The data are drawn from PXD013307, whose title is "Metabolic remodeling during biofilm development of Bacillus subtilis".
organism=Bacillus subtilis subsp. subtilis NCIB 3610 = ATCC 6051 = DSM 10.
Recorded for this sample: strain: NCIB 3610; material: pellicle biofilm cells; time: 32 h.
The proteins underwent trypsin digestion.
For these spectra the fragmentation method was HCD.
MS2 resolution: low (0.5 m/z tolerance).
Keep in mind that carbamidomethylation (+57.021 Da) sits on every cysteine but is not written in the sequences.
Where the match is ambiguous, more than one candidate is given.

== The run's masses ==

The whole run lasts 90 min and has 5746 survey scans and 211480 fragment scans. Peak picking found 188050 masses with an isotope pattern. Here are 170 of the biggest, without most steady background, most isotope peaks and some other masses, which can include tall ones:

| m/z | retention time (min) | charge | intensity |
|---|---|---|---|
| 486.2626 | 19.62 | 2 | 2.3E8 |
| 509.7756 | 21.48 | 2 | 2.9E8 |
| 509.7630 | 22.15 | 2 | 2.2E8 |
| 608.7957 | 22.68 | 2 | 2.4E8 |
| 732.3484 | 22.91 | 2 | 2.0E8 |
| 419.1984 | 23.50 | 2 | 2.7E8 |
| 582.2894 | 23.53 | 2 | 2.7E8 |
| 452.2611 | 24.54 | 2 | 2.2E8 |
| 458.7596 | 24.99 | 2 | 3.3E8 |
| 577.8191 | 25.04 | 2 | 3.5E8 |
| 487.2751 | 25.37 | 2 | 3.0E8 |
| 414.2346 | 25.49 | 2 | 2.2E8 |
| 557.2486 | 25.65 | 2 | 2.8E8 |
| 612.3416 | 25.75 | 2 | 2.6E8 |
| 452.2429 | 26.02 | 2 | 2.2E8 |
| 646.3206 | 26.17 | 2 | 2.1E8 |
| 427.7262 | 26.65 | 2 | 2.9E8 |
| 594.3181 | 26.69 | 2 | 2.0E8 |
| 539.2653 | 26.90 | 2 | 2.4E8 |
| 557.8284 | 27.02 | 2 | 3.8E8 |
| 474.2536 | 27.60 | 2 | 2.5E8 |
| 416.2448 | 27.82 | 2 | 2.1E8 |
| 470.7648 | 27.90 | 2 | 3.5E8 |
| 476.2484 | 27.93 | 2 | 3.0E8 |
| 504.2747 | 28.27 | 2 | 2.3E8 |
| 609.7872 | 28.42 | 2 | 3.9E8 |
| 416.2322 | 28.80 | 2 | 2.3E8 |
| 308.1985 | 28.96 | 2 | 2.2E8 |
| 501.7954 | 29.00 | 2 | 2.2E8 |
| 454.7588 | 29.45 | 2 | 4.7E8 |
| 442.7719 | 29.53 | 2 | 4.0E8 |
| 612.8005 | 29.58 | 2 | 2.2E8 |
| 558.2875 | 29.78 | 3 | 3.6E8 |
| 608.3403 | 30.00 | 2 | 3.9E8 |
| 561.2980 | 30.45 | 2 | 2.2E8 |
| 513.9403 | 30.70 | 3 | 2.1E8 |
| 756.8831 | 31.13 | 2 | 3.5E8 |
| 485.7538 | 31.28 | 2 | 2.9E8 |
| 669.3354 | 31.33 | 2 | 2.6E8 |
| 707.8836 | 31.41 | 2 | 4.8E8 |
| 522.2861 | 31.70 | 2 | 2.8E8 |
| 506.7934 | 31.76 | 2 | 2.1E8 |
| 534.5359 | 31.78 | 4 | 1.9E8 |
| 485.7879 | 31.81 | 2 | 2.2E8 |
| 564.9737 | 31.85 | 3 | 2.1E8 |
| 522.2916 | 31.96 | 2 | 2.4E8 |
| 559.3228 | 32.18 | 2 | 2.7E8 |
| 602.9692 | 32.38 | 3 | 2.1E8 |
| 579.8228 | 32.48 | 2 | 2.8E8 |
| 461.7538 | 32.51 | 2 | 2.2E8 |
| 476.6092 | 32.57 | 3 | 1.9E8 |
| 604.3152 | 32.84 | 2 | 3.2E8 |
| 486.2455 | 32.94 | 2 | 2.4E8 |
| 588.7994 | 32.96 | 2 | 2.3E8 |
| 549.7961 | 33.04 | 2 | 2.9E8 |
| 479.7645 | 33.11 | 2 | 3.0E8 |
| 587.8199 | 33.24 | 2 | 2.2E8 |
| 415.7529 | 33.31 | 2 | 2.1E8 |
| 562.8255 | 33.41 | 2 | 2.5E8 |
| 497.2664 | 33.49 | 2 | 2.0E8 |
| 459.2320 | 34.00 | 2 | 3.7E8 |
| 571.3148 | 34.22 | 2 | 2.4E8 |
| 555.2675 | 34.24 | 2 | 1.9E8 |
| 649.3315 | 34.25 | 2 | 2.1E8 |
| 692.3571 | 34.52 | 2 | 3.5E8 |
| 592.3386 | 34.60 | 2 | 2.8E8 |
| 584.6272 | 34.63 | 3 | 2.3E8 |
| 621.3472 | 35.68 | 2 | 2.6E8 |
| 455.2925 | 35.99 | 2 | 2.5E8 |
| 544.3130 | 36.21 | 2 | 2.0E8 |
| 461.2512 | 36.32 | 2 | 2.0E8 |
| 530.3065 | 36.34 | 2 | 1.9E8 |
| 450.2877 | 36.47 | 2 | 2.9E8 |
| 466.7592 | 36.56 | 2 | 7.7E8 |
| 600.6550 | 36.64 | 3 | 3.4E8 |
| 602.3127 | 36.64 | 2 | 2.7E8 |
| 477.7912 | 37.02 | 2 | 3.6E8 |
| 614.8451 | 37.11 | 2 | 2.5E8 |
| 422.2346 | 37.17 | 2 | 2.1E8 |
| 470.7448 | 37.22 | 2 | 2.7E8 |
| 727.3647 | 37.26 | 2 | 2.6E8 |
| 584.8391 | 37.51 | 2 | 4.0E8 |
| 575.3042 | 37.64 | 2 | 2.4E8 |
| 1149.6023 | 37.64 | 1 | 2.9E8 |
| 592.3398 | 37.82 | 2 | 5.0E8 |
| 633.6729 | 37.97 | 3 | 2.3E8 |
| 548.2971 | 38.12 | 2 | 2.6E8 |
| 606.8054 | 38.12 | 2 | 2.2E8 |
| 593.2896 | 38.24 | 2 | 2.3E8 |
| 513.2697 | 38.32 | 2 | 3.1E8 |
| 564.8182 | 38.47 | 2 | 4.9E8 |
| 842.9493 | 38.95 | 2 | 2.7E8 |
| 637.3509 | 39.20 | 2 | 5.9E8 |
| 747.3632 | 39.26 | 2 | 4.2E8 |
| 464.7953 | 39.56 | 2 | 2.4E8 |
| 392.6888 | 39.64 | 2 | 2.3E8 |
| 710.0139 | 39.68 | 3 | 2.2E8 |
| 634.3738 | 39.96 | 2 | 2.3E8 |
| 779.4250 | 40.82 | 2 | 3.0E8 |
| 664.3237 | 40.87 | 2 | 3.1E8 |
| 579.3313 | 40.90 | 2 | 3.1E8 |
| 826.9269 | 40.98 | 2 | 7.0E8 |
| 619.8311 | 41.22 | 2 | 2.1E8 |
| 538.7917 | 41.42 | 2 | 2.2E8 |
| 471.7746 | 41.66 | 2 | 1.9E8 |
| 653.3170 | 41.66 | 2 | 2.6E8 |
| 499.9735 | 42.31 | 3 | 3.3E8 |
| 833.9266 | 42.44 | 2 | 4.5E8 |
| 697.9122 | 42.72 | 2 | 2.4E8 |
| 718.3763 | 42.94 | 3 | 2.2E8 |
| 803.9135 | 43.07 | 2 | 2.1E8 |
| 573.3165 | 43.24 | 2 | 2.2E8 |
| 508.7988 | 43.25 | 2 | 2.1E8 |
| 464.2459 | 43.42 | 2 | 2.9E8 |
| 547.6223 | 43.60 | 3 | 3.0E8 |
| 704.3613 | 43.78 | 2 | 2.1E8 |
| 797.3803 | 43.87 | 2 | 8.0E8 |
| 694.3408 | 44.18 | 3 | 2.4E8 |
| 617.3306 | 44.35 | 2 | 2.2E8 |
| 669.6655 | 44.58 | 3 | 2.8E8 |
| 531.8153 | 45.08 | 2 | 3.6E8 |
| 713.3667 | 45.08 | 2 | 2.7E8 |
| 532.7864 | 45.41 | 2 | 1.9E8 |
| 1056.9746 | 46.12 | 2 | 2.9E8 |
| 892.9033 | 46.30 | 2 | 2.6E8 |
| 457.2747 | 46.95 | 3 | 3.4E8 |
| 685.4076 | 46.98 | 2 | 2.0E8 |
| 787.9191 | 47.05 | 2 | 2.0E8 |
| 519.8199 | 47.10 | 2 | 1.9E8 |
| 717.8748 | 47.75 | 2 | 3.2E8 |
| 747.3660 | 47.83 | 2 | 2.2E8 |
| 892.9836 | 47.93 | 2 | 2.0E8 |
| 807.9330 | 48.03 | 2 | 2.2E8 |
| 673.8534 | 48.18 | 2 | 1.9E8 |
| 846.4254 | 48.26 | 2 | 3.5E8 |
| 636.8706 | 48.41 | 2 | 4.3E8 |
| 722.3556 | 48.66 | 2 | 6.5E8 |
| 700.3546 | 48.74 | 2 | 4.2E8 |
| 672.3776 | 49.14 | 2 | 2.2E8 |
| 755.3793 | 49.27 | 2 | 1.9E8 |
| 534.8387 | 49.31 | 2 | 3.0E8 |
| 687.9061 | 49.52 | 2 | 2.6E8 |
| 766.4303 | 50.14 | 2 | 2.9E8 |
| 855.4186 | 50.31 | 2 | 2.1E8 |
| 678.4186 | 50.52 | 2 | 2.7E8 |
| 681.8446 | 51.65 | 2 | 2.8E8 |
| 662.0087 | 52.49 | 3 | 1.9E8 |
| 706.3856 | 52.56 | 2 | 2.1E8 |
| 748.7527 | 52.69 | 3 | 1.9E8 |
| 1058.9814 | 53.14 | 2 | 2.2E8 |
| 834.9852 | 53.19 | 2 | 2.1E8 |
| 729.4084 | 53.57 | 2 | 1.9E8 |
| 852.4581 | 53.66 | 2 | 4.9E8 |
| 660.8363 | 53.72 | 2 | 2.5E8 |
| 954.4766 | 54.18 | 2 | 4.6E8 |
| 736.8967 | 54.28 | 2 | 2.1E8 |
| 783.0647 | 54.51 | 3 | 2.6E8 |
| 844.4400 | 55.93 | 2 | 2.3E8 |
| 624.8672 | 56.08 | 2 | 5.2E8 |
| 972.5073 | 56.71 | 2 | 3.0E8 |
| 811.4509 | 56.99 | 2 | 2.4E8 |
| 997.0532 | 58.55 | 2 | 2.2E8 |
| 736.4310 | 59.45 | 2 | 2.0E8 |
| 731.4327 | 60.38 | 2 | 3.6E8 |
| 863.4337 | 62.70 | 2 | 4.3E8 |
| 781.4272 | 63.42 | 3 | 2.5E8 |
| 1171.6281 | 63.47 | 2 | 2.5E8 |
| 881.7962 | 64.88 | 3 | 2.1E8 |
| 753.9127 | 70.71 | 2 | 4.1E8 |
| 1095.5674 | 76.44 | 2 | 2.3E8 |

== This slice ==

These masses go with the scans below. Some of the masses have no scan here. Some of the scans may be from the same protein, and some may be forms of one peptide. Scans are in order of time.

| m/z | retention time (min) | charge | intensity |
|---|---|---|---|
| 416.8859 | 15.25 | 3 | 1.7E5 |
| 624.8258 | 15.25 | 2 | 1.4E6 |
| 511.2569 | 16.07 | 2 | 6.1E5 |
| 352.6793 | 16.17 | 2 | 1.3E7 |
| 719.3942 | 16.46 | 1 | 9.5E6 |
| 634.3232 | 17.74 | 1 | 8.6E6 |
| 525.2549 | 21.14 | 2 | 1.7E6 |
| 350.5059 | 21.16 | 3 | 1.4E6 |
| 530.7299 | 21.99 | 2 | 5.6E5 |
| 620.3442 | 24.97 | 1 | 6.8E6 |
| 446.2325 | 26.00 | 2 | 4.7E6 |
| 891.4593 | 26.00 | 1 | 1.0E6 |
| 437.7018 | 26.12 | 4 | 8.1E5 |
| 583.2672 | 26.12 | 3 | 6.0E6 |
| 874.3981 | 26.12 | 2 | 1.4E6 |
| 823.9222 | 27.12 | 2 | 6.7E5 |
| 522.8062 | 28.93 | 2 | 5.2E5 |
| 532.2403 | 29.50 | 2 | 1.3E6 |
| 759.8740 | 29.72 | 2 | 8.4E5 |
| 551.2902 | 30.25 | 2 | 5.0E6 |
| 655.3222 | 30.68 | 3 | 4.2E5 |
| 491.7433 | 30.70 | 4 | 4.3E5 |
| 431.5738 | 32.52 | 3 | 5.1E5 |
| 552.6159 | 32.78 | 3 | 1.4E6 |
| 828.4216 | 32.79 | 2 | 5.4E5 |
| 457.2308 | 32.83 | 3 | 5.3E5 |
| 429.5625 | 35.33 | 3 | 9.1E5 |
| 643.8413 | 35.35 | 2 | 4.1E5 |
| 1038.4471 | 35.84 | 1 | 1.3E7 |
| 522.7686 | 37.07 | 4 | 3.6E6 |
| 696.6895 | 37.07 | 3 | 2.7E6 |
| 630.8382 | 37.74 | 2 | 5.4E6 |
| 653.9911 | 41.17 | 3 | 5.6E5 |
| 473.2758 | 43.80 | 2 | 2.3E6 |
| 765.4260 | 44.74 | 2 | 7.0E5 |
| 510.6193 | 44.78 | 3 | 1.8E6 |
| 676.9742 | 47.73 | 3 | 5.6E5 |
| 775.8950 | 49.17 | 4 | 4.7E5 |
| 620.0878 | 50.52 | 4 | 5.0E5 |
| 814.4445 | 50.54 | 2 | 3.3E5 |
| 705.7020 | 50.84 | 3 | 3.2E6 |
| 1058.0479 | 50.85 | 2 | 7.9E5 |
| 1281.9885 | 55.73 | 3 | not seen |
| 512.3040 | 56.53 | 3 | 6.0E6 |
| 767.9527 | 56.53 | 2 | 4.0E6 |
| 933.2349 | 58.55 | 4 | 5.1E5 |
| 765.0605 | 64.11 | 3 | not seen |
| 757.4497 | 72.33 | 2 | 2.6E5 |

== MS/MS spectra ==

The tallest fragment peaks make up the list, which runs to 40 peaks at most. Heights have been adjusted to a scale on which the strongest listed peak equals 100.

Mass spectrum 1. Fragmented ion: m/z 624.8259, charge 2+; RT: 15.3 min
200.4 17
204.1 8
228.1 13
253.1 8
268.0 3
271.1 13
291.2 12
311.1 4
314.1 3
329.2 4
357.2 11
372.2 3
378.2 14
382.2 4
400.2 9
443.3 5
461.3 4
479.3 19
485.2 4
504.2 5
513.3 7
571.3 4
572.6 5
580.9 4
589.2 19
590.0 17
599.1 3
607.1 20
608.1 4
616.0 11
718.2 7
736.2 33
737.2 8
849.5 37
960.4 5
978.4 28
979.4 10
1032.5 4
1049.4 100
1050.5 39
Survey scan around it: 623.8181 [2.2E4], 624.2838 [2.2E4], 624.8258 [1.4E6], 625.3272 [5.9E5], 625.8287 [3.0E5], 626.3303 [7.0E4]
Marked peaks: 204.1 y2 +GK | 291.2 y3 +S | 378.2 y4 +S | 479.3 y5 +T | 736.2 y7 +EQ | 849.5 y8 +I | 978.4 y9 +E | 1049.4 y10 +A | 271.1 b3 +AKA | 400.2 b4 +E | 513.3 b5 +I | 461.3 y5-H2O | 960.4 y9-H2O | 1032.5 y10-NH3 | 253.1 b3-H2O | 382.2 b4-H2O | 372.2 a4 | 589.2 y11²⁺ or y6-H2O | 616.0 parent-H2O²⁺ | 737.2 y7 isotope | 979.4 y9 isotope | 1050.5 y10 isotope
Sequence: AKAEIEQTSSGK
Assignment confidence: 99%
Source protein: DNA gyrase subunit A (gyrA, P05653)

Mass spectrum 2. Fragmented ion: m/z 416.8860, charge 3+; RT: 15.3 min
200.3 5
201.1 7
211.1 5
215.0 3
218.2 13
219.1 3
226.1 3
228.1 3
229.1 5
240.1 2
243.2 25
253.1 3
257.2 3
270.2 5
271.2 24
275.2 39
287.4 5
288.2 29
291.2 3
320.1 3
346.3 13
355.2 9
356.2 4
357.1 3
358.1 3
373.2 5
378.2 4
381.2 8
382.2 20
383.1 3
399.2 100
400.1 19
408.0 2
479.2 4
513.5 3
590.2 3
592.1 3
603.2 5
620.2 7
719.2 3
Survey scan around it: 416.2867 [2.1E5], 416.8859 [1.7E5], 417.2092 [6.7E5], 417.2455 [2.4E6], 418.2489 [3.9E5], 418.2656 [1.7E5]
Same neutral mass as scan 1, in a different charge state and at about the same time. The peaks in common include scan 1's b3, y3, y4 and y5.
Marked peaks: 291.2 y3 +SGK | 378.2 y4 +S | 479.2 y5 +T | 271.2 b3 +AKA | 382.2 b4-H2O | 243.2 a3
Sequence: AKAEIEQTSSGK
Assignment confidence: 99%
Source protein: DNA gyrase subunit A (gyrA, P05653)

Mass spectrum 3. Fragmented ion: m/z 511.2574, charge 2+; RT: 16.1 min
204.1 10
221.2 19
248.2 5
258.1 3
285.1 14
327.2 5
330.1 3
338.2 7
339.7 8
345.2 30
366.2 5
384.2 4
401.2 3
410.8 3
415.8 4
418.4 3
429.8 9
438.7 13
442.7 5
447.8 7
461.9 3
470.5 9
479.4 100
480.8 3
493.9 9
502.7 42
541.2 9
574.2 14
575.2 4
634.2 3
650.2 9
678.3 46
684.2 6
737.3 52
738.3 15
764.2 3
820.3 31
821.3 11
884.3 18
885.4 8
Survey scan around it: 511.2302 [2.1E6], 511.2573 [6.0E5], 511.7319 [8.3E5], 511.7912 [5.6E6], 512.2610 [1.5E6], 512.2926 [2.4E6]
Marked peaks: nothing assigned
Sequence: no reliable match

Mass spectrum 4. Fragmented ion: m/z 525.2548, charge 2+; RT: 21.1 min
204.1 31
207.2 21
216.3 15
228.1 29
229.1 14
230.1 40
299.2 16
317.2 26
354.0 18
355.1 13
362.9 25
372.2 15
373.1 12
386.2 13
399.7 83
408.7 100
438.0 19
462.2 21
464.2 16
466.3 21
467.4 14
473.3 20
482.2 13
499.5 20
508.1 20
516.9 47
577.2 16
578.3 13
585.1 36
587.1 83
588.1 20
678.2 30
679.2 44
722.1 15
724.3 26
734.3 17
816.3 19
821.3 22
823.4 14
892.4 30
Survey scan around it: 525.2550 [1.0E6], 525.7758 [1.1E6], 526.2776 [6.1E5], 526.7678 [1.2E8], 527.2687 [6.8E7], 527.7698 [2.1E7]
Marked peaks: 462.2 y4 | 577.2 y5 +D | 678.2 y6 +T | 408.7 y7²⁺ +H | 372.2 b3 +SFH | 473.3 b4 +T | 354.0 b3-H2O | 207.2 a2
Sequence: SFHTDLSSR
Assignment confidence: 99%
Source protein: Uncharacterized protein YbcI (ybcI, O34380)

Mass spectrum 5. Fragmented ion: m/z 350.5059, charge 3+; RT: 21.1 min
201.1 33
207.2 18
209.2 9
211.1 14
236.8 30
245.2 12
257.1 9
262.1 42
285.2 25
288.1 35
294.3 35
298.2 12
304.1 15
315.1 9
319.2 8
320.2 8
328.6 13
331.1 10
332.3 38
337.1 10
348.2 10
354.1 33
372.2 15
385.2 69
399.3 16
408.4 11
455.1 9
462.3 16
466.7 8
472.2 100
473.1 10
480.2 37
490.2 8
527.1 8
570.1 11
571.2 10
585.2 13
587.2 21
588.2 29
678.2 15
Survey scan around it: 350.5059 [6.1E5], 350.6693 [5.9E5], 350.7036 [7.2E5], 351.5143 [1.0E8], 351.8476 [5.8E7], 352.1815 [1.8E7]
The same neutral mass as scan 4, at another charge and at about the same time. The peaks in common include scan 4's b3, y4, y6 and y7²⁺.
Marked peaks: 262.1 y2 +SR | 462.3 y4 +LS | 678.2 y6 +TD | 408.4 y7²⁺ +H | 372.2 b3 +SFH | 588.2 b5 +TD | 245.2 y2-NH3 | 354.1 b3-H2O | 207.2 a2
Sequence: SFHTDLSSR
Assignment confidence: 99%
Source protein: Uncharacterized protein YbcI (ybcI, O34380)

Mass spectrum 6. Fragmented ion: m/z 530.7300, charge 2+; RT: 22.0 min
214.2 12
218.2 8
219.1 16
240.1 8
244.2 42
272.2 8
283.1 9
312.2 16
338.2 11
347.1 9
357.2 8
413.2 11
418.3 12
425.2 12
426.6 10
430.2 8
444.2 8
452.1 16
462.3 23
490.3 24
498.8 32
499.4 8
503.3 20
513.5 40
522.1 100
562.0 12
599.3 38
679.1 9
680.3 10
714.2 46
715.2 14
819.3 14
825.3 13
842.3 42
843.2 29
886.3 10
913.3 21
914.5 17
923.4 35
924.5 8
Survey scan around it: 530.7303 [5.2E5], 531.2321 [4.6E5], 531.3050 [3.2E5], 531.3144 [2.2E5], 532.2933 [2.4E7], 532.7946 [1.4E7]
Marked peaks: 338.2 y2 +YR | 452.1 y3 +N | 599.3 y4 +F | 714.2 y5 +D | 842.3 y6 +Q | 913.3 y7 +A | 219.1 b2 +M[Oxidation]A | 347.1 b3 +Q | 462.3 b4 +D | 886.3 b7 +FNY | 825.3 y6-NH3 | 444.2 b4-H2O | 522.1 parent-H2O²⁺ | 715.2 y5 isotope | 843.2 y6 isotope
Sequence: M[Oxidation]AQDFNYR
Assignment confidence: 99%
Source protein: DNA gyrase subunit A (gyrA, P05653)

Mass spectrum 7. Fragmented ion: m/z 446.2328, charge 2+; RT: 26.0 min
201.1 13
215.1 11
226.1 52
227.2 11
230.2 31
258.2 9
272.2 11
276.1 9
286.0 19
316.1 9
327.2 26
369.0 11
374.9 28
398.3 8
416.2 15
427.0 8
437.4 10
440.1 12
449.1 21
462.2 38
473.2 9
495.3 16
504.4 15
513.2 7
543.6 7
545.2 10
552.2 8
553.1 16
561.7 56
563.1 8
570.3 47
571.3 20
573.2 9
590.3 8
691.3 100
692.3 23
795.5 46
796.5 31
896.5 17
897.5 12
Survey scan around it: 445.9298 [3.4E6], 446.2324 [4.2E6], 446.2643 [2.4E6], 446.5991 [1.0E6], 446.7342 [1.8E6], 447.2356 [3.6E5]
Marked peaks: 276.1 y2 +EK | 462.2 y3 +W | 590.3 y4 +Q | 691.3 y5 +T | 201.1 b2 +SI | 258.2 y2-H2O | 573.2 y4-NH3 | 437.4 parent-H2O²⁺ | 692.3 y5 isotope
Sequence: SITQWEK
Assignment confidence: 98%
Source protein: Uncharacterized protein YbcI (ybcI, O34380)

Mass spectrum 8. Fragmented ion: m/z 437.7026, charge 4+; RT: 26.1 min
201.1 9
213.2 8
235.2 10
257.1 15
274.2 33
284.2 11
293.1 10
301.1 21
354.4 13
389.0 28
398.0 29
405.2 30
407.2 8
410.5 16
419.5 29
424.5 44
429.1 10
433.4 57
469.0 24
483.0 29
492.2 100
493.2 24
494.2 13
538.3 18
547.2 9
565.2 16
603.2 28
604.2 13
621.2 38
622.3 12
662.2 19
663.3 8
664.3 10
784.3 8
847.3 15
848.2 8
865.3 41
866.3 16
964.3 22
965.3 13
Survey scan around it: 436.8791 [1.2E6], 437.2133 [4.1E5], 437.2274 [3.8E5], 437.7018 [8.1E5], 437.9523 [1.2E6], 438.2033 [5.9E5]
Marked peaks: 274.2 y2 +VR | 405.2 y3 +M | 492.2 y4 +S | 621.2 y5 +E | 784.3 y6 +Y | 301.1 b2 +YH | 354.4 b6²⁺ | 865.3 b8 +SA | 964.3 b9 +V | 257.1 y2-NH3 | 603.2 y5-H2O | 398.0 b3 or b7²⁺ | 493.2 y4 isotope | 622.3 y5 isotope | 866.3 b8 isotope | 965.3 b9 isotope
Sequence: YHPHGDSAVYESMVR
Assignment confidence: 99%
Source protein: DNA gyrase subunit A (gyrA, P05653)

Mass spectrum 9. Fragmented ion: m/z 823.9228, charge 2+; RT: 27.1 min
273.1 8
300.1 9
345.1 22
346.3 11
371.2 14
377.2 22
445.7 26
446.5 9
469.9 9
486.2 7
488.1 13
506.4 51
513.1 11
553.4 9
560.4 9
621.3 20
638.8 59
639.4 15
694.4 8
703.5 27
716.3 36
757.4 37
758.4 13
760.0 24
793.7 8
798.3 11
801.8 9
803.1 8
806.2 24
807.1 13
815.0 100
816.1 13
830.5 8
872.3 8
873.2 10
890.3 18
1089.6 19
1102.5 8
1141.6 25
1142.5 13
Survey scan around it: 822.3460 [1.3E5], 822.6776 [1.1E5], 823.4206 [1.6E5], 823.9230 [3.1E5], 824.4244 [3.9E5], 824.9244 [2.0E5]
Marked peaks: 377.2 y3 +SDR | 506.4 y4 +E | 621.3 y5 +D | 890.3 y7 +LR | 445.7 y7²⁺ | 638.8 y11²⁺ | 703.5 y12²⁺ +E | 760.0 y13²⁺ +I | 371.2 b3 +KIE | 757.4 b7 | 1141.6 b10 +LRD | 273.1 y2-NH3 | 488.1 y4-H2O | 872.3 y7-H2O | 694.4 y12-H2O²⁺ | 815.0 parent-H2O²⁺ | 758.4 b7 isotope | 1142.5 b10 isotope
Sequence: KIEGITDLRDESDR
Assignment confidence: 99%
Source protein: DNA gyrase subunit A (gyrA, P05653)

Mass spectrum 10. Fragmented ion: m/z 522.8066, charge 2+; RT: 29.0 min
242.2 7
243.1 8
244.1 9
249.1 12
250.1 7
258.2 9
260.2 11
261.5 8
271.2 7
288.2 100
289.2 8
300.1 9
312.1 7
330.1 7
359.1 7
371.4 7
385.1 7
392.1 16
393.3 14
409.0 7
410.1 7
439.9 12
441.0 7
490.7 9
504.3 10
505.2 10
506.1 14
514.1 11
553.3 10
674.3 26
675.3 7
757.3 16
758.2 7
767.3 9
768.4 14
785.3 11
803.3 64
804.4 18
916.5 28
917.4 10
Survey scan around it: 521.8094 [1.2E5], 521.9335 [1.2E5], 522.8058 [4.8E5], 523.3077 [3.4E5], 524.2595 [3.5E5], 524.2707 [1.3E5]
Relative to scan 9, this peptide measures about 602.23 Da lighter. The peaks in common include scan 9's b3 and b7. Shifted by that mass: scan 9's y7 to 288.2 (y2 here).
Marked peaks: 288.2 y2 +LR | 504.3 y4 +TD | 674.3 y6 +GI | 803.3 y7 +E | 916.5 y8 +I | 242.2 b2 +KI | 371.4 b3 +E | 757.3 b7 | 514.1 parent-H2O²⁺ | 675.3 y6 isotope | 758.2 b7 isotope | 804.4 y7 isotope | 917.4 y8 isotope
Sequence: KIEGITDLR
Assignment confidence: 99%
Source protein: DNA gyrase subunit A (gyrA, P05653)

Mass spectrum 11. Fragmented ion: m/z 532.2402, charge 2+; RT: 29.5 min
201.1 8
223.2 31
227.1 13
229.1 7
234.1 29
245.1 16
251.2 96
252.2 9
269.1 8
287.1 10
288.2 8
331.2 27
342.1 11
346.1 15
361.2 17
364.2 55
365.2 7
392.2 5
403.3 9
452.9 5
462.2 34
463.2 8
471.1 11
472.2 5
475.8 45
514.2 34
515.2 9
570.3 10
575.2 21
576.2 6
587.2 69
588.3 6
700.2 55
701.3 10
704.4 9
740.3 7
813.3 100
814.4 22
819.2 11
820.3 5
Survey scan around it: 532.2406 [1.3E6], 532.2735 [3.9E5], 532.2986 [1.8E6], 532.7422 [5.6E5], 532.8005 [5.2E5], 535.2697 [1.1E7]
Marked peaks: 331.2 y3 +GVR | 462.2 y4 +M | 575.2 y5 +L | 704.4 y6 +E | 819.2 y7 +D | 245.1 b2 +ED | 227.1 b2-H2O | 342.1 b3-H2O | 471.1 b4-H2O | 463.2 y4 isotope | 576.2 y5 isotope | 820.3 y7 isotope
Sequence: EDDELMGVR
Assignment confidence: 95%
Source protein: DNA gyrase subunit A (gyrA, P05653)

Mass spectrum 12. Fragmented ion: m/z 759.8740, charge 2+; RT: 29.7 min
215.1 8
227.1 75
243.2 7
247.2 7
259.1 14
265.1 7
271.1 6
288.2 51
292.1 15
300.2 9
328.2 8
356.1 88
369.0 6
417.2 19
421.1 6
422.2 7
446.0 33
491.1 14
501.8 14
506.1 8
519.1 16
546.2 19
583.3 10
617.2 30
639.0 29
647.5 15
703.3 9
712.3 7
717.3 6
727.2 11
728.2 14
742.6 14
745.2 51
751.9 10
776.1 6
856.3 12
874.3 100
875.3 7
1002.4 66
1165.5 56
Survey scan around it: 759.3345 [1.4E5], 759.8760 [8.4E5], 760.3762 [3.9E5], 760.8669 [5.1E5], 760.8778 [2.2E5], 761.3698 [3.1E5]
Compared with scan 9, the neutral mass is about 128.10 Da lighter. Shared peaks include that scan's y4, y7²⁺, y11²⁺ and y12²⁺. Moved by the same mass: that scan's b3 to 243.2 (b2 here).
Marked peaks: 506.1 y4 | 446.0 y7²⁺ +LRD | 639.0 y11²⁺ | 703.3 y12²⁺ +E | 243.2 b2 +IE | 300.2 b3 +G | 742.6 b7 | 215.1 a2
Sequence: IEGITDLRDESDR
Assignment confidence: 90%
Source protein: DNA gyrase subunit A (gyrA, P05653)

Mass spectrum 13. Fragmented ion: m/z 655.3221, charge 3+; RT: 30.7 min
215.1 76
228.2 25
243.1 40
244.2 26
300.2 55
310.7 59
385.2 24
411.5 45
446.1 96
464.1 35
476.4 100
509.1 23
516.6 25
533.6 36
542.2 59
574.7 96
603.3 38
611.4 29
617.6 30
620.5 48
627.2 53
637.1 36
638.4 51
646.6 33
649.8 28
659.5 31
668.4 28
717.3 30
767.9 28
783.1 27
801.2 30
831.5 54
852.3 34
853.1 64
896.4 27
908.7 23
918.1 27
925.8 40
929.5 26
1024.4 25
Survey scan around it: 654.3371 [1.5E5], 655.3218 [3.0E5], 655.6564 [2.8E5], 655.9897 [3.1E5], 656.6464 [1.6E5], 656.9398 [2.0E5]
Against scan 12, this peptide measures about 445.21 Da heavier. Recurring here: that scan's b2 and b3. Moved by the same mass, divided by the ion's charge: that scan's y7²⁺ to 668.4 (y11²⁺ here), y12²⁺ to 925.8 (y16²⁺ here).
Marked peaks: 464.1 y4 | 620.5 y5 +R | 310.7 y5²⁺ | 476.4 y8²⁺ +ESD | 533.6 y9²⁺ +D | 668.4 y11²⁺ +LR | 446.1 y11³⁺ | 574.7 y15³⁺ | 925.8 y16²⁺ +E | 617.6 y16³⁺ | 243.1 b2 +IE | 300.2 b3 +G | 801.2 b14²⁺ | 611.4 b6-H2O | 215.1 a2 | 385.2 a4
Sequence: IEGITDLRDESDRTGMR
Assignment confidence: 99%
Source protein: DNA gyrase subunit A (gyrA, P05653)

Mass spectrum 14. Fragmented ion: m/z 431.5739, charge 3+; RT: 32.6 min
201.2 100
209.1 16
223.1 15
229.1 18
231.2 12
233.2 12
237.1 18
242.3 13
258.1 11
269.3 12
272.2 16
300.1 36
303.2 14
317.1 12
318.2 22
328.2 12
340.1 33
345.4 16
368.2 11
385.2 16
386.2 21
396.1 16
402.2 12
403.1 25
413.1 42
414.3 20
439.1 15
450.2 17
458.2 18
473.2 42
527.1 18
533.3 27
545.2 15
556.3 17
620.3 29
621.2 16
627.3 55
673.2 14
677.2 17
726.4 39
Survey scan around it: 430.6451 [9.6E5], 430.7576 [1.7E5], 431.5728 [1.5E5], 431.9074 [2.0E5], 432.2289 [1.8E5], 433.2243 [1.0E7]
Marked peaks: 402.2 y3 +NIR | 473.2 y4 +A | 620.3 y5 +F | 258.1 b2 +RT | 458.2 b4 +SL | 545.2 b5 +S | 673.2 b6 +Q | 385.2 y3-NH3 | 317.1 a3 | 328.2 b6-H2O²⁺ or b3-NH3 | 621.2 y5 isotope
Sequence: RTSLSQFANIR
Assignment confidence: 99%
Source protein: DNA gyrase subunit A (gyrA, P05653)

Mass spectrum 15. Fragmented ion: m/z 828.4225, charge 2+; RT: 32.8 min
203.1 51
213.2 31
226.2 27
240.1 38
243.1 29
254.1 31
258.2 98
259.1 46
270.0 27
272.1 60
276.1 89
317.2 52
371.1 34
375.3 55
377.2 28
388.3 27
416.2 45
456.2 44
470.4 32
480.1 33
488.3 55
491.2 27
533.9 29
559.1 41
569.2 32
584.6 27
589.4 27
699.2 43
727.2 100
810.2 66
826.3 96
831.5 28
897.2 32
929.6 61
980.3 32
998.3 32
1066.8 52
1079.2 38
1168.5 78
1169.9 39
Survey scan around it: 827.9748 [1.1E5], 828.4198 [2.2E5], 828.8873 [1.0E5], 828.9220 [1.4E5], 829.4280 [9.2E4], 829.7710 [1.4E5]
Marked peaks: 276.1 y2 +EK | 375.3 y3 +V | 488.3 y4 +L | 929.6 y9 | 1066.8 y10 +H | 533.9 y10²⁺ | 203.1 b2 +MA | 727.2 b6 | 826.3 b7 +V | 998.3 b9 +AT | 1168.5 b11 +VA | 589.4 y11-H2O²⁺
Sequence: MAEEEHVATVALVEK
Assignment confidence: 99%
Source protein: DNA gyrase subunit A (gyrA, P05653)

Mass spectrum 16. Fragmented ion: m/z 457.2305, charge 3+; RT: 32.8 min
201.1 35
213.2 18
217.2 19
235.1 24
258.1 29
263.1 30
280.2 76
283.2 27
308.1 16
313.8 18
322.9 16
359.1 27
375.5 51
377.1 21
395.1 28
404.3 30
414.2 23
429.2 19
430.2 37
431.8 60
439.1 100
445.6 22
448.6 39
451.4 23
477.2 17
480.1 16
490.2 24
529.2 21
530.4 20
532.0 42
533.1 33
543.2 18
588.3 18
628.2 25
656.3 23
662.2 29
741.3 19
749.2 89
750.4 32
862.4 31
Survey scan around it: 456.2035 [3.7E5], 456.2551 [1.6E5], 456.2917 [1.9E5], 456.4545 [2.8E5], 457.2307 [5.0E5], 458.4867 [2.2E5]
Marked peaks: 404.3 y3 +TKR | 662.2 y5 +EE | 749.2 y6 +S | 375.5 y6²⁺ | 862.4 y7 +I | 431.8 y7²⁺ | 532.0 y9²⁺ +SL | 308.1 b2 +CF | 395.1 b3 +S | 377.1 b3-H2O | 490.2 b4-H2O | 280.2 a2 | 451.4 parent-H2O³⁺ | 750.4 y6 isotope
Sequence: CFSLISEETKR
Assignment confidence: 99%
Source protein: Sensor histidine kinase YclK (yclK, P94414)

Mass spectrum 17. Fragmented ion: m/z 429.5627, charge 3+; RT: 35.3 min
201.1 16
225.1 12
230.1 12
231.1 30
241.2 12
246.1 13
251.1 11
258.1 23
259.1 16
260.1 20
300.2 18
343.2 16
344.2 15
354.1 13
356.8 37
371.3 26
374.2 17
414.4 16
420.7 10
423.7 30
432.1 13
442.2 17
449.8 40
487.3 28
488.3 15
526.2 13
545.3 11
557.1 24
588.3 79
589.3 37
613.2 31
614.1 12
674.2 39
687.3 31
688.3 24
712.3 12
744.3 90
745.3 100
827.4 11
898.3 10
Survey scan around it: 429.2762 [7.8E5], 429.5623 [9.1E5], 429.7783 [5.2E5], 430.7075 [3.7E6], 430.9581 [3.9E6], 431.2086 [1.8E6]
Marked peaks: 260.1 y2 +LK | 526.2 y4 +HE | 613.2 y5 +S | 712.3 y6 +V | 356.8 y6²⁺ | 827.4 y7 +D | 414.4 y7²⁺ | 674.2 b6 | 258.1 b2-H2O | 442.2 b4-H2O | 432.1 a4 | 449.8 y8²⁺ or b8²⁺ | 898.3 y8 or b8 | 423.7 parent-H2O³⁺ | 614.1 y5 isotope
Sequence: QFIADVSHELK
Assignment confidence: 99%
Source protein: Sensor histidine kinase YclK (yclK, P94414)

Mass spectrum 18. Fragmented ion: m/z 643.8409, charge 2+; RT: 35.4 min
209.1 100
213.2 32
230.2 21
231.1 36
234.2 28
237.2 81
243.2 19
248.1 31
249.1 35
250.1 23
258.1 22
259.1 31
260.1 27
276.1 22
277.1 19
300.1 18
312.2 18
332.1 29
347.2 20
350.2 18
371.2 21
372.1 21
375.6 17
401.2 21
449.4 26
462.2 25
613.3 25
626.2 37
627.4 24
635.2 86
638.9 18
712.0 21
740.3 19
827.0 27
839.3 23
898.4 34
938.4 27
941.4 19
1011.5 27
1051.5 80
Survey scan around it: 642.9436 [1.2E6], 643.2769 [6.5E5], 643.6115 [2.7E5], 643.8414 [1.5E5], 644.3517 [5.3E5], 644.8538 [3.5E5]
Marked peaks: 260.1 y2 +LK | 613.3 y5 +SHE | 898.4 y8 +ADV | 1011.5 y9 +I | 276.1 b2 +QF | 243.2 y2-NH3 | 258.1 b2-H2O | 259.1 b2-NH3 | 248.1 a2 | 371.2 b3-H2O or y3-H2O | 635.2 parent-H2O²⁺
Sequence: QFIADVSHELK
Assignment confidence: 99%
Source protein: Sensor histidine kinase YclK (yclK, P94414)

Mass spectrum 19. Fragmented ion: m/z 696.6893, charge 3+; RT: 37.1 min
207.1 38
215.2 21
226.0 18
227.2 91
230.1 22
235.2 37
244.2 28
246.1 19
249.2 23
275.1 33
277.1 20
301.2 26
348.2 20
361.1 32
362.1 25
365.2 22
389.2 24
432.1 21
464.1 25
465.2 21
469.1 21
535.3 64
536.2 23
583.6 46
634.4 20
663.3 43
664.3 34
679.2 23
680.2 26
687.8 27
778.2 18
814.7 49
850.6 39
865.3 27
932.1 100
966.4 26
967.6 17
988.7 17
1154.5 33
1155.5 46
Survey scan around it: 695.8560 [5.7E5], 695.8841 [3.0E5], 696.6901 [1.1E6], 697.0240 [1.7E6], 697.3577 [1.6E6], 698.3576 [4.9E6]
Marked peaks: 275.1 y2 +KK | 535.3 y4 +PY | 663.3 y5 +K | 865.3 y7 +SD | 966.4 y8 +T | 1154.5 y10 +GM | 634.4 y11²⁺ +L | 814.7 y14²⁺ +MND | 227.2 b2 +IL | 536.2 y4 isotope | 967.6 y8 isotope
Sequence: ILYAMNDLGMTSDKPYKK
Assignment confidence: 99%
Source protein: DNA gyrase subunit A (gyrA, P05653)

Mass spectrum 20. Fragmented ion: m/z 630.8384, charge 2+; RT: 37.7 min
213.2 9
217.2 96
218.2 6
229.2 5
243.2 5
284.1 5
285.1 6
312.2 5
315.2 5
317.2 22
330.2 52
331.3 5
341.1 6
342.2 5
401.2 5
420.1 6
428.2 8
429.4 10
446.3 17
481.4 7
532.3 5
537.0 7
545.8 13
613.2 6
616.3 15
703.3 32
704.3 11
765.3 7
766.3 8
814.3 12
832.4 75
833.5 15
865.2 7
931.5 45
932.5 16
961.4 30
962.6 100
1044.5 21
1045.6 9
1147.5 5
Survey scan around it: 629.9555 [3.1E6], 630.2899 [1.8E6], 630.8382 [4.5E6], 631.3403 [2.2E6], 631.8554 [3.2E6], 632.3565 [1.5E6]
Marked peaks: 317.2 y3 +GLK | 446.3 y4 +E | 616.3 y6 +GI | 703.3 y7 +S | 832.4 y8 +E | 931.5 y9 +V | 1044.5 y10 +L | 217.2 b2 +SE | 330.2 b3 +L | 243.2 y2-NH3 | 428.2 y4-H2O | 312.2 b3-H2O | 401.2 a4 | 704.3 y7 isotope | 833.5 y8 isotope | 932.5 y9 isotope | 1045.6 y10 isotope
Sequence: SELVESGIEGLK
Assignment confidence: 99%
Source protein: Uncharacterized protein YbcI (ybcI, O34380)

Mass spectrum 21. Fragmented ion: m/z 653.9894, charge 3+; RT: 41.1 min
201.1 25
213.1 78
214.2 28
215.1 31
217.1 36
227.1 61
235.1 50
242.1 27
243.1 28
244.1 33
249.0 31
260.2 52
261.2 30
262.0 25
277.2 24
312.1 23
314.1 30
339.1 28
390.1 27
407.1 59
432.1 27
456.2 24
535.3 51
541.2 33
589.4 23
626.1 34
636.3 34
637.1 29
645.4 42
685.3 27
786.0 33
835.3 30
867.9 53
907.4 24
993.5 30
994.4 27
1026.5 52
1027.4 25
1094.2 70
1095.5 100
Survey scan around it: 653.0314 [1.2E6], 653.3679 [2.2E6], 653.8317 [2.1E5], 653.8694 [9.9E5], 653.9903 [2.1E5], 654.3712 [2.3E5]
Compared with scan 19, the neutral mass is about 128.10 Da lighter. Shared peaks include scan 19's b2. Moved by the same mass: that scan's y4 to 407.1 (y3 here), y5 to 535.3 (y4 here), y10 to 1026.5 (y9 here).
Marked peaks: 407.1 y3 +PYK | 535.3 y4 +K | 1026.5 y9 | 685.3 y12²⁺ +NDL | 786.0 y14²⁺ +AM | 867.9 y15²⁺ +Y | 227.1 b2 +IL | 907.4 b16²⁺ | 390.1 b3 or y3-NH3 | 1027.4 y9 isotope
Sequence: ILYAMNDLGMTSDKPYK
Assignment confidence: 90%
Source protein: DNA gyrase subunit A (gyrA, P05653)

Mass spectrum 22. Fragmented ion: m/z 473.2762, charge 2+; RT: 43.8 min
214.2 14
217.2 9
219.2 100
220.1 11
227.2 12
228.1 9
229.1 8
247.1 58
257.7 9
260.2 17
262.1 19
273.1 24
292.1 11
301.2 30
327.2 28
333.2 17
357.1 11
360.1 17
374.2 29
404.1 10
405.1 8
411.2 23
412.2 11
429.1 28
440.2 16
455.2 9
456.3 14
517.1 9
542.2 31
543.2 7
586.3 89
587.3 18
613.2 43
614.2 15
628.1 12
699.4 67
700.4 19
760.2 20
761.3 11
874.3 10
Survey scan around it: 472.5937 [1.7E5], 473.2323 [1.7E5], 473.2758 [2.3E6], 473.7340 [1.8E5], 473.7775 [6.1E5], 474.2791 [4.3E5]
Marked peaks: 260.2 y2 +LK | 374.2 y3 +N | 586.3 y5 +IV | 699.4 y6 +I | 247.1 b2 +DM | 360.1 b3 +I | 357.1 y3-NH3 | 455.2 b4-H2O | 219.2 a2 | 587.3 y5 isotope | 700.4 y6 isotope
Sequence: DMIIVNLK
Assignment confidence: 95%
Source protein: Uncharacterized protein YbcI (ybcI, O34380)

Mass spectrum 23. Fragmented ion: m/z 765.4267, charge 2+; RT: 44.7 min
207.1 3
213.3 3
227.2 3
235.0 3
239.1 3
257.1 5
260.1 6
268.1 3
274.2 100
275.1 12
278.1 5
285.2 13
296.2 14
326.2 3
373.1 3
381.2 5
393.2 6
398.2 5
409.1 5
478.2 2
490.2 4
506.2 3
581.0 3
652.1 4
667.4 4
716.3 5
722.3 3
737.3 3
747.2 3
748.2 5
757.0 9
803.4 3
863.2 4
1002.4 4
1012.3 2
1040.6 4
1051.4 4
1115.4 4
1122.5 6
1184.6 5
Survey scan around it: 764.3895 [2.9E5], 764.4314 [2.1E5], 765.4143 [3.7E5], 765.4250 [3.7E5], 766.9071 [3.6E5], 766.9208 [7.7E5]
Marked peaks: 274.2 y2 +VR | 490.2 y4 +TD | 716.3 y6 +PE | 285.2 b3 +NGL | 398.2 b4 +L | 667.4 b6 +IR | 1040.6 b9 +FPE | 268.1 b3-NH3 | 381.2 b4-NH3
Sequence: NGLLIRFPETDVR
Assignment confidence: 99%
Source protein: DNA gyrase subunit A (gyrA, P05653)

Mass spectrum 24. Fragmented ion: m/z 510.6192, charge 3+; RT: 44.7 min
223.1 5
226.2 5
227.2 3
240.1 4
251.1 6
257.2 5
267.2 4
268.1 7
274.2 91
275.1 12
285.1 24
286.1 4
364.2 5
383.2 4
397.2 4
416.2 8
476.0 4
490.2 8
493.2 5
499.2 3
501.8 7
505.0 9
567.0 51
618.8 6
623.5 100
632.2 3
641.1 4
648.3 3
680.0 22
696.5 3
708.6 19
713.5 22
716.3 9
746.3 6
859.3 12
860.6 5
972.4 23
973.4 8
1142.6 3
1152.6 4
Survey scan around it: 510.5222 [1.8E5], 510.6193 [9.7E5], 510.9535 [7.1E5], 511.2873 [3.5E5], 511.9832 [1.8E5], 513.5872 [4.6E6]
Same neutral mass as scan 23, in a different charge state and at about the same time. Recurring here: that scan's b3, y2, y4 and y6.
Marked peaks: 274.2 y2 +VR | 490.2 y4 +TD | 716.3 y6 +PE | 567.0 y9²⁺ +IRF | 623.5 y10²⁺ +L | 680.0 y11²⁺ +L | 708.6 y12²⁺ +G | 285.1 b3 +NGL | 267.2 b3-H2O | 268.1 b3-NH3 | 493.2 b5-H2O | 505.0 parent-H2O³⁺
Sequence: NGLLIRFPETDVR
Assignment confidence: 99%
Source protein: DNA gyrase subunit A (gyrA, P05653)

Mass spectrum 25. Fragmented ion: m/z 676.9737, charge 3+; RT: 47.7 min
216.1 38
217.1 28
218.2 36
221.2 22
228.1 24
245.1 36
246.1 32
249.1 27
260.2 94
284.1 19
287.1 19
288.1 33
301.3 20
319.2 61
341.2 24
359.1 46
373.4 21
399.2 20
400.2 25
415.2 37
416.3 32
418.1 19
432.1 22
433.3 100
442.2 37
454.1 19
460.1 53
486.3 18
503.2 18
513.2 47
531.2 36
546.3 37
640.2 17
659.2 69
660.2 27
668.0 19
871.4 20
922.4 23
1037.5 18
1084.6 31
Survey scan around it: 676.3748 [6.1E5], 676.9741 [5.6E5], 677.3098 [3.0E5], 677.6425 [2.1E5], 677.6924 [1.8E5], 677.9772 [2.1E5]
Marked peaks: 284.1 y2 +HK | 341.2 y3 +G | 454.1 y4 +I | 922.4 y8 | 1037.5 y9 +D | 871.4 y15²⁺ | 288.1 b2 +TW | 260.2 a2 | 433.3 y11³⁺ or y7²⁺
Sequence: TWCLGNEMDGPWQIGHK
Assignment confidence: 90%
Source protein: Intracellular exo-alpha-(1->5)-L-arabinofuranosidase 1 (abfA, P94531)

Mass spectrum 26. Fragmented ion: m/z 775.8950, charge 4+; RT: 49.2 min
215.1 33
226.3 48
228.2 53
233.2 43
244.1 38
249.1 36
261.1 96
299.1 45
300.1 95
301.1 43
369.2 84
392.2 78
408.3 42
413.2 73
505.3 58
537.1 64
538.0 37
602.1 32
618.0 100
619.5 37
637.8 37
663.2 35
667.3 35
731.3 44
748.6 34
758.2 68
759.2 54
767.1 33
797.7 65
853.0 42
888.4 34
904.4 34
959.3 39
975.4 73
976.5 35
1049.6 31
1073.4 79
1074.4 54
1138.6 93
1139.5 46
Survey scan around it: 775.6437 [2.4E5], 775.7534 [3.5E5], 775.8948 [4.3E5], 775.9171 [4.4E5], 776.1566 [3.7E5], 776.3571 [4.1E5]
Marked peaks: 369.2 y3 +PPR | 1073.4 y9 | 748.6 y12²⁺ +YFL | 797.7 y13²⁺ +P | 505.3 b4 | 731.3 b6 +II | 1074.4 y9 isotope
Sequence: KTQFIIFNEEQQPYFLPEGFHHPPR isolated at M+1
Assignment confidence: 90%
Source protein: Sensor histidine kinase YclK (yclK, P94414)

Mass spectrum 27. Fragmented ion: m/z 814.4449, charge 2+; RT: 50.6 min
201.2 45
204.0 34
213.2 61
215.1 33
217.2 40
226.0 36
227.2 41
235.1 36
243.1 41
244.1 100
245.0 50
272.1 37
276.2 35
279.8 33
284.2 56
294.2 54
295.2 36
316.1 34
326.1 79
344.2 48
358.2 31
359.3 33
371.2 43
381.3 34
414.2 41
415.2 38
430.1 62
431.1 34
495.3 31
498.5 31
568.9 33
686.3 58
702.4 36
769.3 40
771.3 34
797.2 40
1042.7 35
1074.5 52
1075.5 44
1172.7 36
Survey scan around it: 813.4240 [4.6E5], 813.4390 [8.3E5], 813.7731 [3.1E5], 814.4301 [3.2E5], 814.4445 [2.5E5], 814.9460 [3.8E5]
Marked peaks: 244.1 y2 +PK | 414.2 y4 +GI | 1042.7 y10 | 344.2 b3 +ETI | 226.0 y2-H2O | 326.1 b3-H2O | 316.1 a3
Sequence: ETIIEIEDTGIGIPK
Assignment confidence: 90%
Source protein: Sensor histidine kinase YclK (yclK, P94414)

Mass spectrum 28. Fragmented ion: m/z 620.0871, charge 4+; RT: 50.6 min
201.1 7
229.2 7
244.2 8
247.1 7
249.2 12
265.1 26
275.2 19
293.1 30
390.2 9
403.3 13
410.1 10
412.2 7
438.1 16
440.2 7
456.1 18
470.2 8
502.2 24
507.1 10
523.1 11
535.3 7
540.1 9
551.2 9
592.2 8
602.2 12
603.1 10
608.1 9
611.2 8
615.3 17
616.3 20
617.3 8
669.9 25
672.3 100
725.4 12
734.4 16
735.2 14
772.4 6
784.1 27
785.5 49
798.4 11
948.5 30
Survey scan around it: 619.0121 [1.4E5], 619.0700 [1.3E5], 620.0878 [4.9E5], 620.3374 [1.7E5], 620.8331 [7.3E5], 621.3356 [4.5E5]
Marked peaks: 275.2 y2 +KK | 390.2 y3 +D | 616.3 y5 +PE | 669.9 y12²⁺ | 734.4 y13²⁺ +E | 784.1 y14²⁺ +V | 523.1 y14³⁺ | 798.4 b8 | 502.2 y4-NH3 | 725.4 y13-H2O²⁺ | 617.3 y5 isotope
Sequence: TPLTTINGLVEGLNSHTIPEDKK
Assignment confidence: 90%
Source protein: Sensor histidine kinase YclK (yclK, P94414)

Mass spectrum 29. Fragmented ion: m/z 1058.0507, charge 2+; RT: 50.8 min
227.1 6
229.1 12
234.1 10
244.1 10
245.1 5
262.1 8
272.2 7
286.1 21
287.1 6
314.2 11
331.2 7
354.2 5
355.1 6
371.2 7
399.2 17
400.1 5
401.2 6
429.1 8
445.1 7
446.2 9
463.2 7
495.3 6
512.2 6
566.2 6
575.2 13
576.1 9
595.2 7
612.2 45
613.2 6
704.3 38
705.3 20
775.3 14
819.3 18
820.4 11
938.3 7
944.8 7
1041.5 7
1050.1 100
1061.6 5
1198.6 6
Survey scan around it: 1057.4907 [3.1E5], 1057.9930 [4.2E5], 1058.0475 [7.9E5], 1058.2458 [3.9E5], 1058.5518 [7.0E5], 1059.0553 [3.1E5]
Relative to scan 11, the neutral mass is about 1051.62 Da heavier. The peaks in common include scan 11's y3, y5, y6 and y7.
Marked peaks: 331.2 y3 +GVR | 575.2 y5 +LM | 704.3 y6 +E | 819.3 y7 +D | 229.1 b2 +NN | 286.1 b3 +G | 399.2 b4 +L | 512.2 b5 +I | 314.2 y3-NH3 | 445.1 y4-NH3 | 495.3 b5-NH3 | 566.2 b6-NH3 | 371.2 a4 | 400.1 b4 isotope | 705.3 y6 isotope | 820.4 y7 isotope
Sequence: NNGLIALSLREDDELMGVR
Assignment confidence: 90%
Source protein: DNA gyrase subunit A (gyrA, P05653)

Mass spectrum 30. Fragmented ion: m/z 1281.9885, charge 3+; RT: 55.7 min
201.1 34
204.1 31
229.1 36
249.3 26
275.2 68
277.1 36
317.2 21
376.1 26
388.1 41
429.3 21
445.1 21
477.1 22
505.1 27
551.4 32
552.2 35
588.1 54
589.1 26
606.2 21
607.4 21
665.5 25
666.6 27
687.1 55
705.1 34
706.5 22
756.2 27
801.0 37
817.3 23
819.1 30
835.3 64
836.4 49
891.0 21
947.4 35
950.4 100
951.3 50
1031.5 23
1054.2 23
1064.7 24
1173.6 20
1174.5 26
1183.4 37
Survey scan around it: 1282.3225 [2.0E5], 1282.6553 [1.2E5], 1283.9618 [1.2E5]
Marked peaks: nothing assigned
Sequence: no confident match

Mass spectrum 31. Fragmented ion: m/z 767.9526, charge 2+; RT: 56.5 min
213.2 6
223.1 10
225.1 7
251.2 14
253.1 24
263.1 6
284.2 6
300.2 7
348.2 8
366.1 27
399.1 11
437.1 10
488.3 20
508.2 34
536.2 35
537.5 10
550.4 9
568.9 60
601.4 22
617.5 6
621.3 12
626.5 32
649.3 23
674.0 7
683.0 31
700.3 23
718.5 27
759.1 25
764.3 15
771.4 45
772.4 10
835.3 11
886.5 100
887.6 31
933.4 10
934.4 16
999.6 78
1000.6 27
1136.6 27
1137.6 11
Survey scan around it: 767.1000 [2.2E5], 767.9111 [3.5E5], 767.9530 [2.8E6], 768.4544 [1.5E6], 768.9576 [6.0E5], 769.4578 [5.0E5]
Marked peaks: 488.3 y4 | 601.4 y5 +I | 700.3 y6 +V | 771.4 y7 +A | 886.5 y8 +D | 999.6 y9 +L | 1136.6 y10 +H | 568.9 y10²⁺ | 626.5 y11²⁺ +D | 683.0 y12²⁺ +L | 718.5 y13²⁺ +A | 284.2 b3 +VAL | 399.1 b4 +D | 536.2 b5 +H | 649.3 b6 +L | 764.3 b7 +D | 835.3 b8 +A | 934.4 b9 +V | 617.5 y11-H2O²⁺ | 674.0 y12-H2O²⁺ | 508.2 a5 | 621.3 a6 | 759.1 parent-H2O²⁺ | 772.4 y7 isotope | 887.6 y8 isotope | 1000.6 y9 isotope | 1137.6 y10 isotope
Sequence: VALDHLDAVISLIR
Assignment confidence: 99%
Source protein: DNA gyrase subunit A (gyrA, P05653)

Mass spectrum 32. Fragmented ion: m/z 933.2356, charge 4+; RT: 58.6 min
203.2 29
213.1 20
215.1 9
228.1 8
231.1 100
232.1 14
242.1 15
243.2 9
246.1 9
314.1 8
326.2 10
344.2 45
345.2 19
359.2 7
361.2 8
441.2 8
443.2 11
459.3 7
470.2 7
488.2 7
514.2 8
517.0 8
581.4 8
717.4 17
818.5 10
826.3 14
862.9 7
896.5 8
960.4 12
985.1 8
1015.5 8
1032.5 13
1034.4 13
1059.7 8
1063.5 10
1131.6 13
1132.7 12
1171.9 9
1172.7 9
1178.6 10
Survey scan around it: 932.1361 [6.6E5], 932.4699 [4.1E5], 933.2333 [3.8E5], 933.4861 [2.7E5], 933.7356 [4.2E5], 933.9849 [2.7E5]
Marked peaks: 246.1 y2 +VK | 717.4 y6 | 359.2 y6²⁺ | 818.5 y7 +T | 1032.5 y9 +TL | 517.0 y9²⁺ | 1131.6 y10 +V | 1171.9 y20²⁺ | 231.1 b2 +TE | 344.2 b3 +I | 443.2 b4 +V | 228.1 y2-H2O | 1015.5 y9-NH3 | 213.1 b2-H2O | 326.2 b3-H2O | 203.2 a2
Sequence: TEIVTSGLETIEDEDLIERENIVVTLTHNGYVK
Assignment confidence: 90%
Source protein: DNA gyrase subunit A (gyrA, P05653)

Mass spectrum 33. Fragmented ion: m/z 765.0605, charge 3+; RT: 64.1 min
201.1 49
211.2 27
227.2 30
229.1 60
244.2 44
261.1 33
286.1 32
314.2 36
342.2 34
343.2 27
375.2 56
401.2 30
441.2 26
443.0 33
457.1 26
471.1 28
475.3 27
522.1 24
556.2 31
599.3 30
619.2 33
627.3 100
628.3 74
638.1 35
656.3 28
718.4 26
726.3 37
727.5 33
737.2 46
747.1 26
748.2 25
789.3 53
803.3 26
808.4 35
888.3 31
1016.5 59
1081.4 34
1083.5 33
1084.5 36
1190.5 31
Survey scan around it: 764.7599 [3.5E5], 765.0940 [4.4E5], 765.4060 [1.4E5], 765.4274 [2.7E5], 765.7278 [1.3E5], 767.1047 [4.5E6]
Marked peaks: nothing assigned
Sequence: no reliable match

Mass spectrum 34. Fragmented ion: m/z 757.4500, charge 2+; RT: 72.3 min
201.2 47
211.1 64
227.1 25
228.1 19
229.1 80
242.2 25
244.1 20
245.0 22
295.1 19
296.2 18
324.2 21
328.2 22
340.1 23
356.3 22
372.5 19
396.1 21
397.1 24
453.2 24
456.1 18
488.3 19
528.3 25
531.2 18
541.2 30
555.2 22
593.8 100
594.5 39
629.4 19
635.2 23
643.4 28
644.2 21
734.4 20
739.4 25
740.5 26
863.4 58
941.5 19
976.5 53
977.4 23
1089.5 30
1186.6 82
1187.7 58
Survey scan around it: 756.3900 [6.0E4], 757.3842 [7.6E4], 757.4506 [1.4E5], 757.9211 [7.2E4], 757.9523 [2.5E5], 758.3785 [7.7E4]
Marked peaks: 488.3 y4 | 635.2 y5 +F | 734.4 y6 +V | 863.4 y7 +E | 976.5 y8 +I | 1089.5 y9 +L | 1186.6 y10 +P | 593.8 y10²⁺ | 643.4 y11²⁺ +V | 229.1 b2 +LD | 328.2 b3 +V | 211.1 b2-H2O | 201.2 a2 | 397.1 a4 | 977.4 y8 isotope | 1187.7 y10 isotope
Sequence: LDVPLIEVFEIVK
Assignment confidence: 99%
Source protein: Sensor histidine kinase YclK (yclK, P94414)

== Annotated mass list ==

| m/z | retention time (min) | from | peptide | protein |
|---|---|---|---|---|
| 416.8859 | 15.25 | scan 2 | AKAEIEQTSSGK | gyrA |
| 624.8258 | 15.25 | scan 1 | AKAEIEQTSSGK | gyrA |
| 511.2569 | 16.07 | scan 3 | not assigned | - |
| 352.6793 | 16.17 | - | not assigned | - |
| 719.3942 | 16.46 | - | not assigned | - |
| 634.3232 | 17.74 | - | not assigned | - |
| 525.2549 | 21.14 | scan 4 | SFHTDLSSR | ybcI |
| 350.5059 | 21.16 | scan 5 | SFHTDLSSR | ybcI |
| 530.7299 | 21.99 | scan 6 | M[Oxidation]AQDFNYR | gyrA |
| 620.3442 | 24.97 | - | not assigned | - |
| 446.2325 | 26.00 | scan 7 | SITQWEK | ybcI |
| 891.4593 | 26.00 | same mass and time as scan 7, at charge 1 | SITQWEK | ybcI |
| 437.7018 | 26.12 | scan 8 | YHPHGDSAVYESMVR | gyrA |
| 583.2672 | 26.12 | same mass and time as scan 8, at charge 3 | YHPHGDSAVYESMVR | gyrA |
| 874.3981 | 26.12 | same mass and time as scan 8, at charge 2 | YHPHGDSAVYESMVR | gyrA |
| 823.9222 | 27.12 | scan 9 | KIEGITDLRDESDR | gyrA |
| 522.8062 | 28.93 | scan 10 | KIEGITDLR | gyrA |
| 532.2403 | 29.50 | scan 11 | EDDELMGVR | gyrA |
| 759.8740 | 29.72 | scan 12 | IEGITDLRDESDR | gyrA |
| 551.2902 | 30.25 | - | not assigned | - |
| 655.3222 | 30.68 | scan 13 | IEGITDLRDESDRTGMR | gyrA |
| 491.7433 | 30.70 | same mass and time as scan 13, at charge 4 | IEGITDLRDESDRTGMR | gyrA |
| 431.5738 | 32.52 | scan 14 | RTSLSQFANIR | gyrA |
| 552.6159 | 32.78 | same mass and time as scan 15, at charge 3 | MAEEEHVATVALVEK | gyrA |
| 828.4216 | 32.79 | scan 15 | MAEEEHVATVALVEK | gyrA |
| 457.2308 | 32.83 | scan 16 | CFSLISEETKR | yclK |
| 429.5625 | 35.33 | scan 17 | QFIADVSHELK | yclK |
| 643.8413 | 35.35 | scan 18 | QFIADVSHELK | yclK |
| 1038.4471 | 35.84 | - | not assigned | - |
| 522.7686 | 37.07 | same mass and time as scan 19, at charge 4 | ILYAMNDLGMTSDKPYKK | gyrA |
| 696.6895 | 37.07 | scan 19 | ILYAMNDLGMTSDKPYKK | gyrA |
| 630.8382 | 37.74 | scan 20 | SELVESGIEGLK | ybcI |
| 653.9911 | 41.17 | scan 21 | ILYAMNDLGMTSDKPYK | gyrA |
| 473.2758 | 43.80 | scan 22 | DMIIVNLK | ybcI |
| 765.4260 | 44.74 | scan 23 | NGLLIRFPETDVR | gyrA |
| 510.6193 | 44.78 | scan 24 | NGLLIRFPETDVR | gyrA |
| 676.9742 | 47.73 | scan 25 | TWCLGNEMDGPWQIGHK | abfA |
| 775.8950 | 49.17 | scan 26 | KTQFIIFNEEQQPYFLPEGFHHPPR isolated at M+1 | yclK |
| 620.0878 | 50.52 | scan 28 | TPLTTINGLVEGLNSHTIPEDKK | yclK |
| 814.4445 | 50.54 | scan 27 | ETIIEIEDTGIGIPK | yclK |
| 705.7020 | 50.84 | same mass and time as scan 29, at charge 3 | NNGLIALSLREDDELMGVR | gyrA |
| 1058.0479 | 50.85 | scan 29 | NNGLIALSLREDDELMGVR | gyrA |
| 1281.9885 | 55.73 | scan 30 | not assigned | - |
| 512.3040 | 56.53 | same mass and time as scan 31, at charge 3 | VALDHLDAVISLIR | gyrA |
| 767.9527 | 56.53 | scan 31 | VALDHLDAVISLIR | gyrA |
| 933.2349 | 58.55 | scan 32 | TEIVTSGLETIEDEDLIERENIVVTLTHNGYVK | gyrA |
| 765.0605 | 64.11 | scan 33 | not assigned | - |
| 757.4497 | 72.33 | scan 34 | LDVPLIEVFEIVK | yclK |

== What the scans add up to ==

- Scans 1, 2, 6, 8, 9, 10, 11, 12, 13, 14, 15, 19, 21, 23, 24, 29, 31 and 32: 16 peptides of DNA gyrase subunit A (gyrA, P05653). These scans cover residues 49-66, 78-100, 245-256, 285-302, 385-398, 485-517, 624-653, 667-679 and 794-808 of its 821 residues.
- Scans 4, 5, 7, 20 and 22: 4 peptides of Uncharacterized protein YbcI (ybcI, O34380). These scans cover residues 15-21, 38-45, 70-81 and 94-102 of its 124 residues.
- Scans 16, 17, 18, 26, 27, 28 and 34: 6 peptides of Sensor histidine kinase YclK (yclK, P94414). These scans cover residues 77-101, 250-283, 286-296, 320-332 and 393-407 of its 473 residues.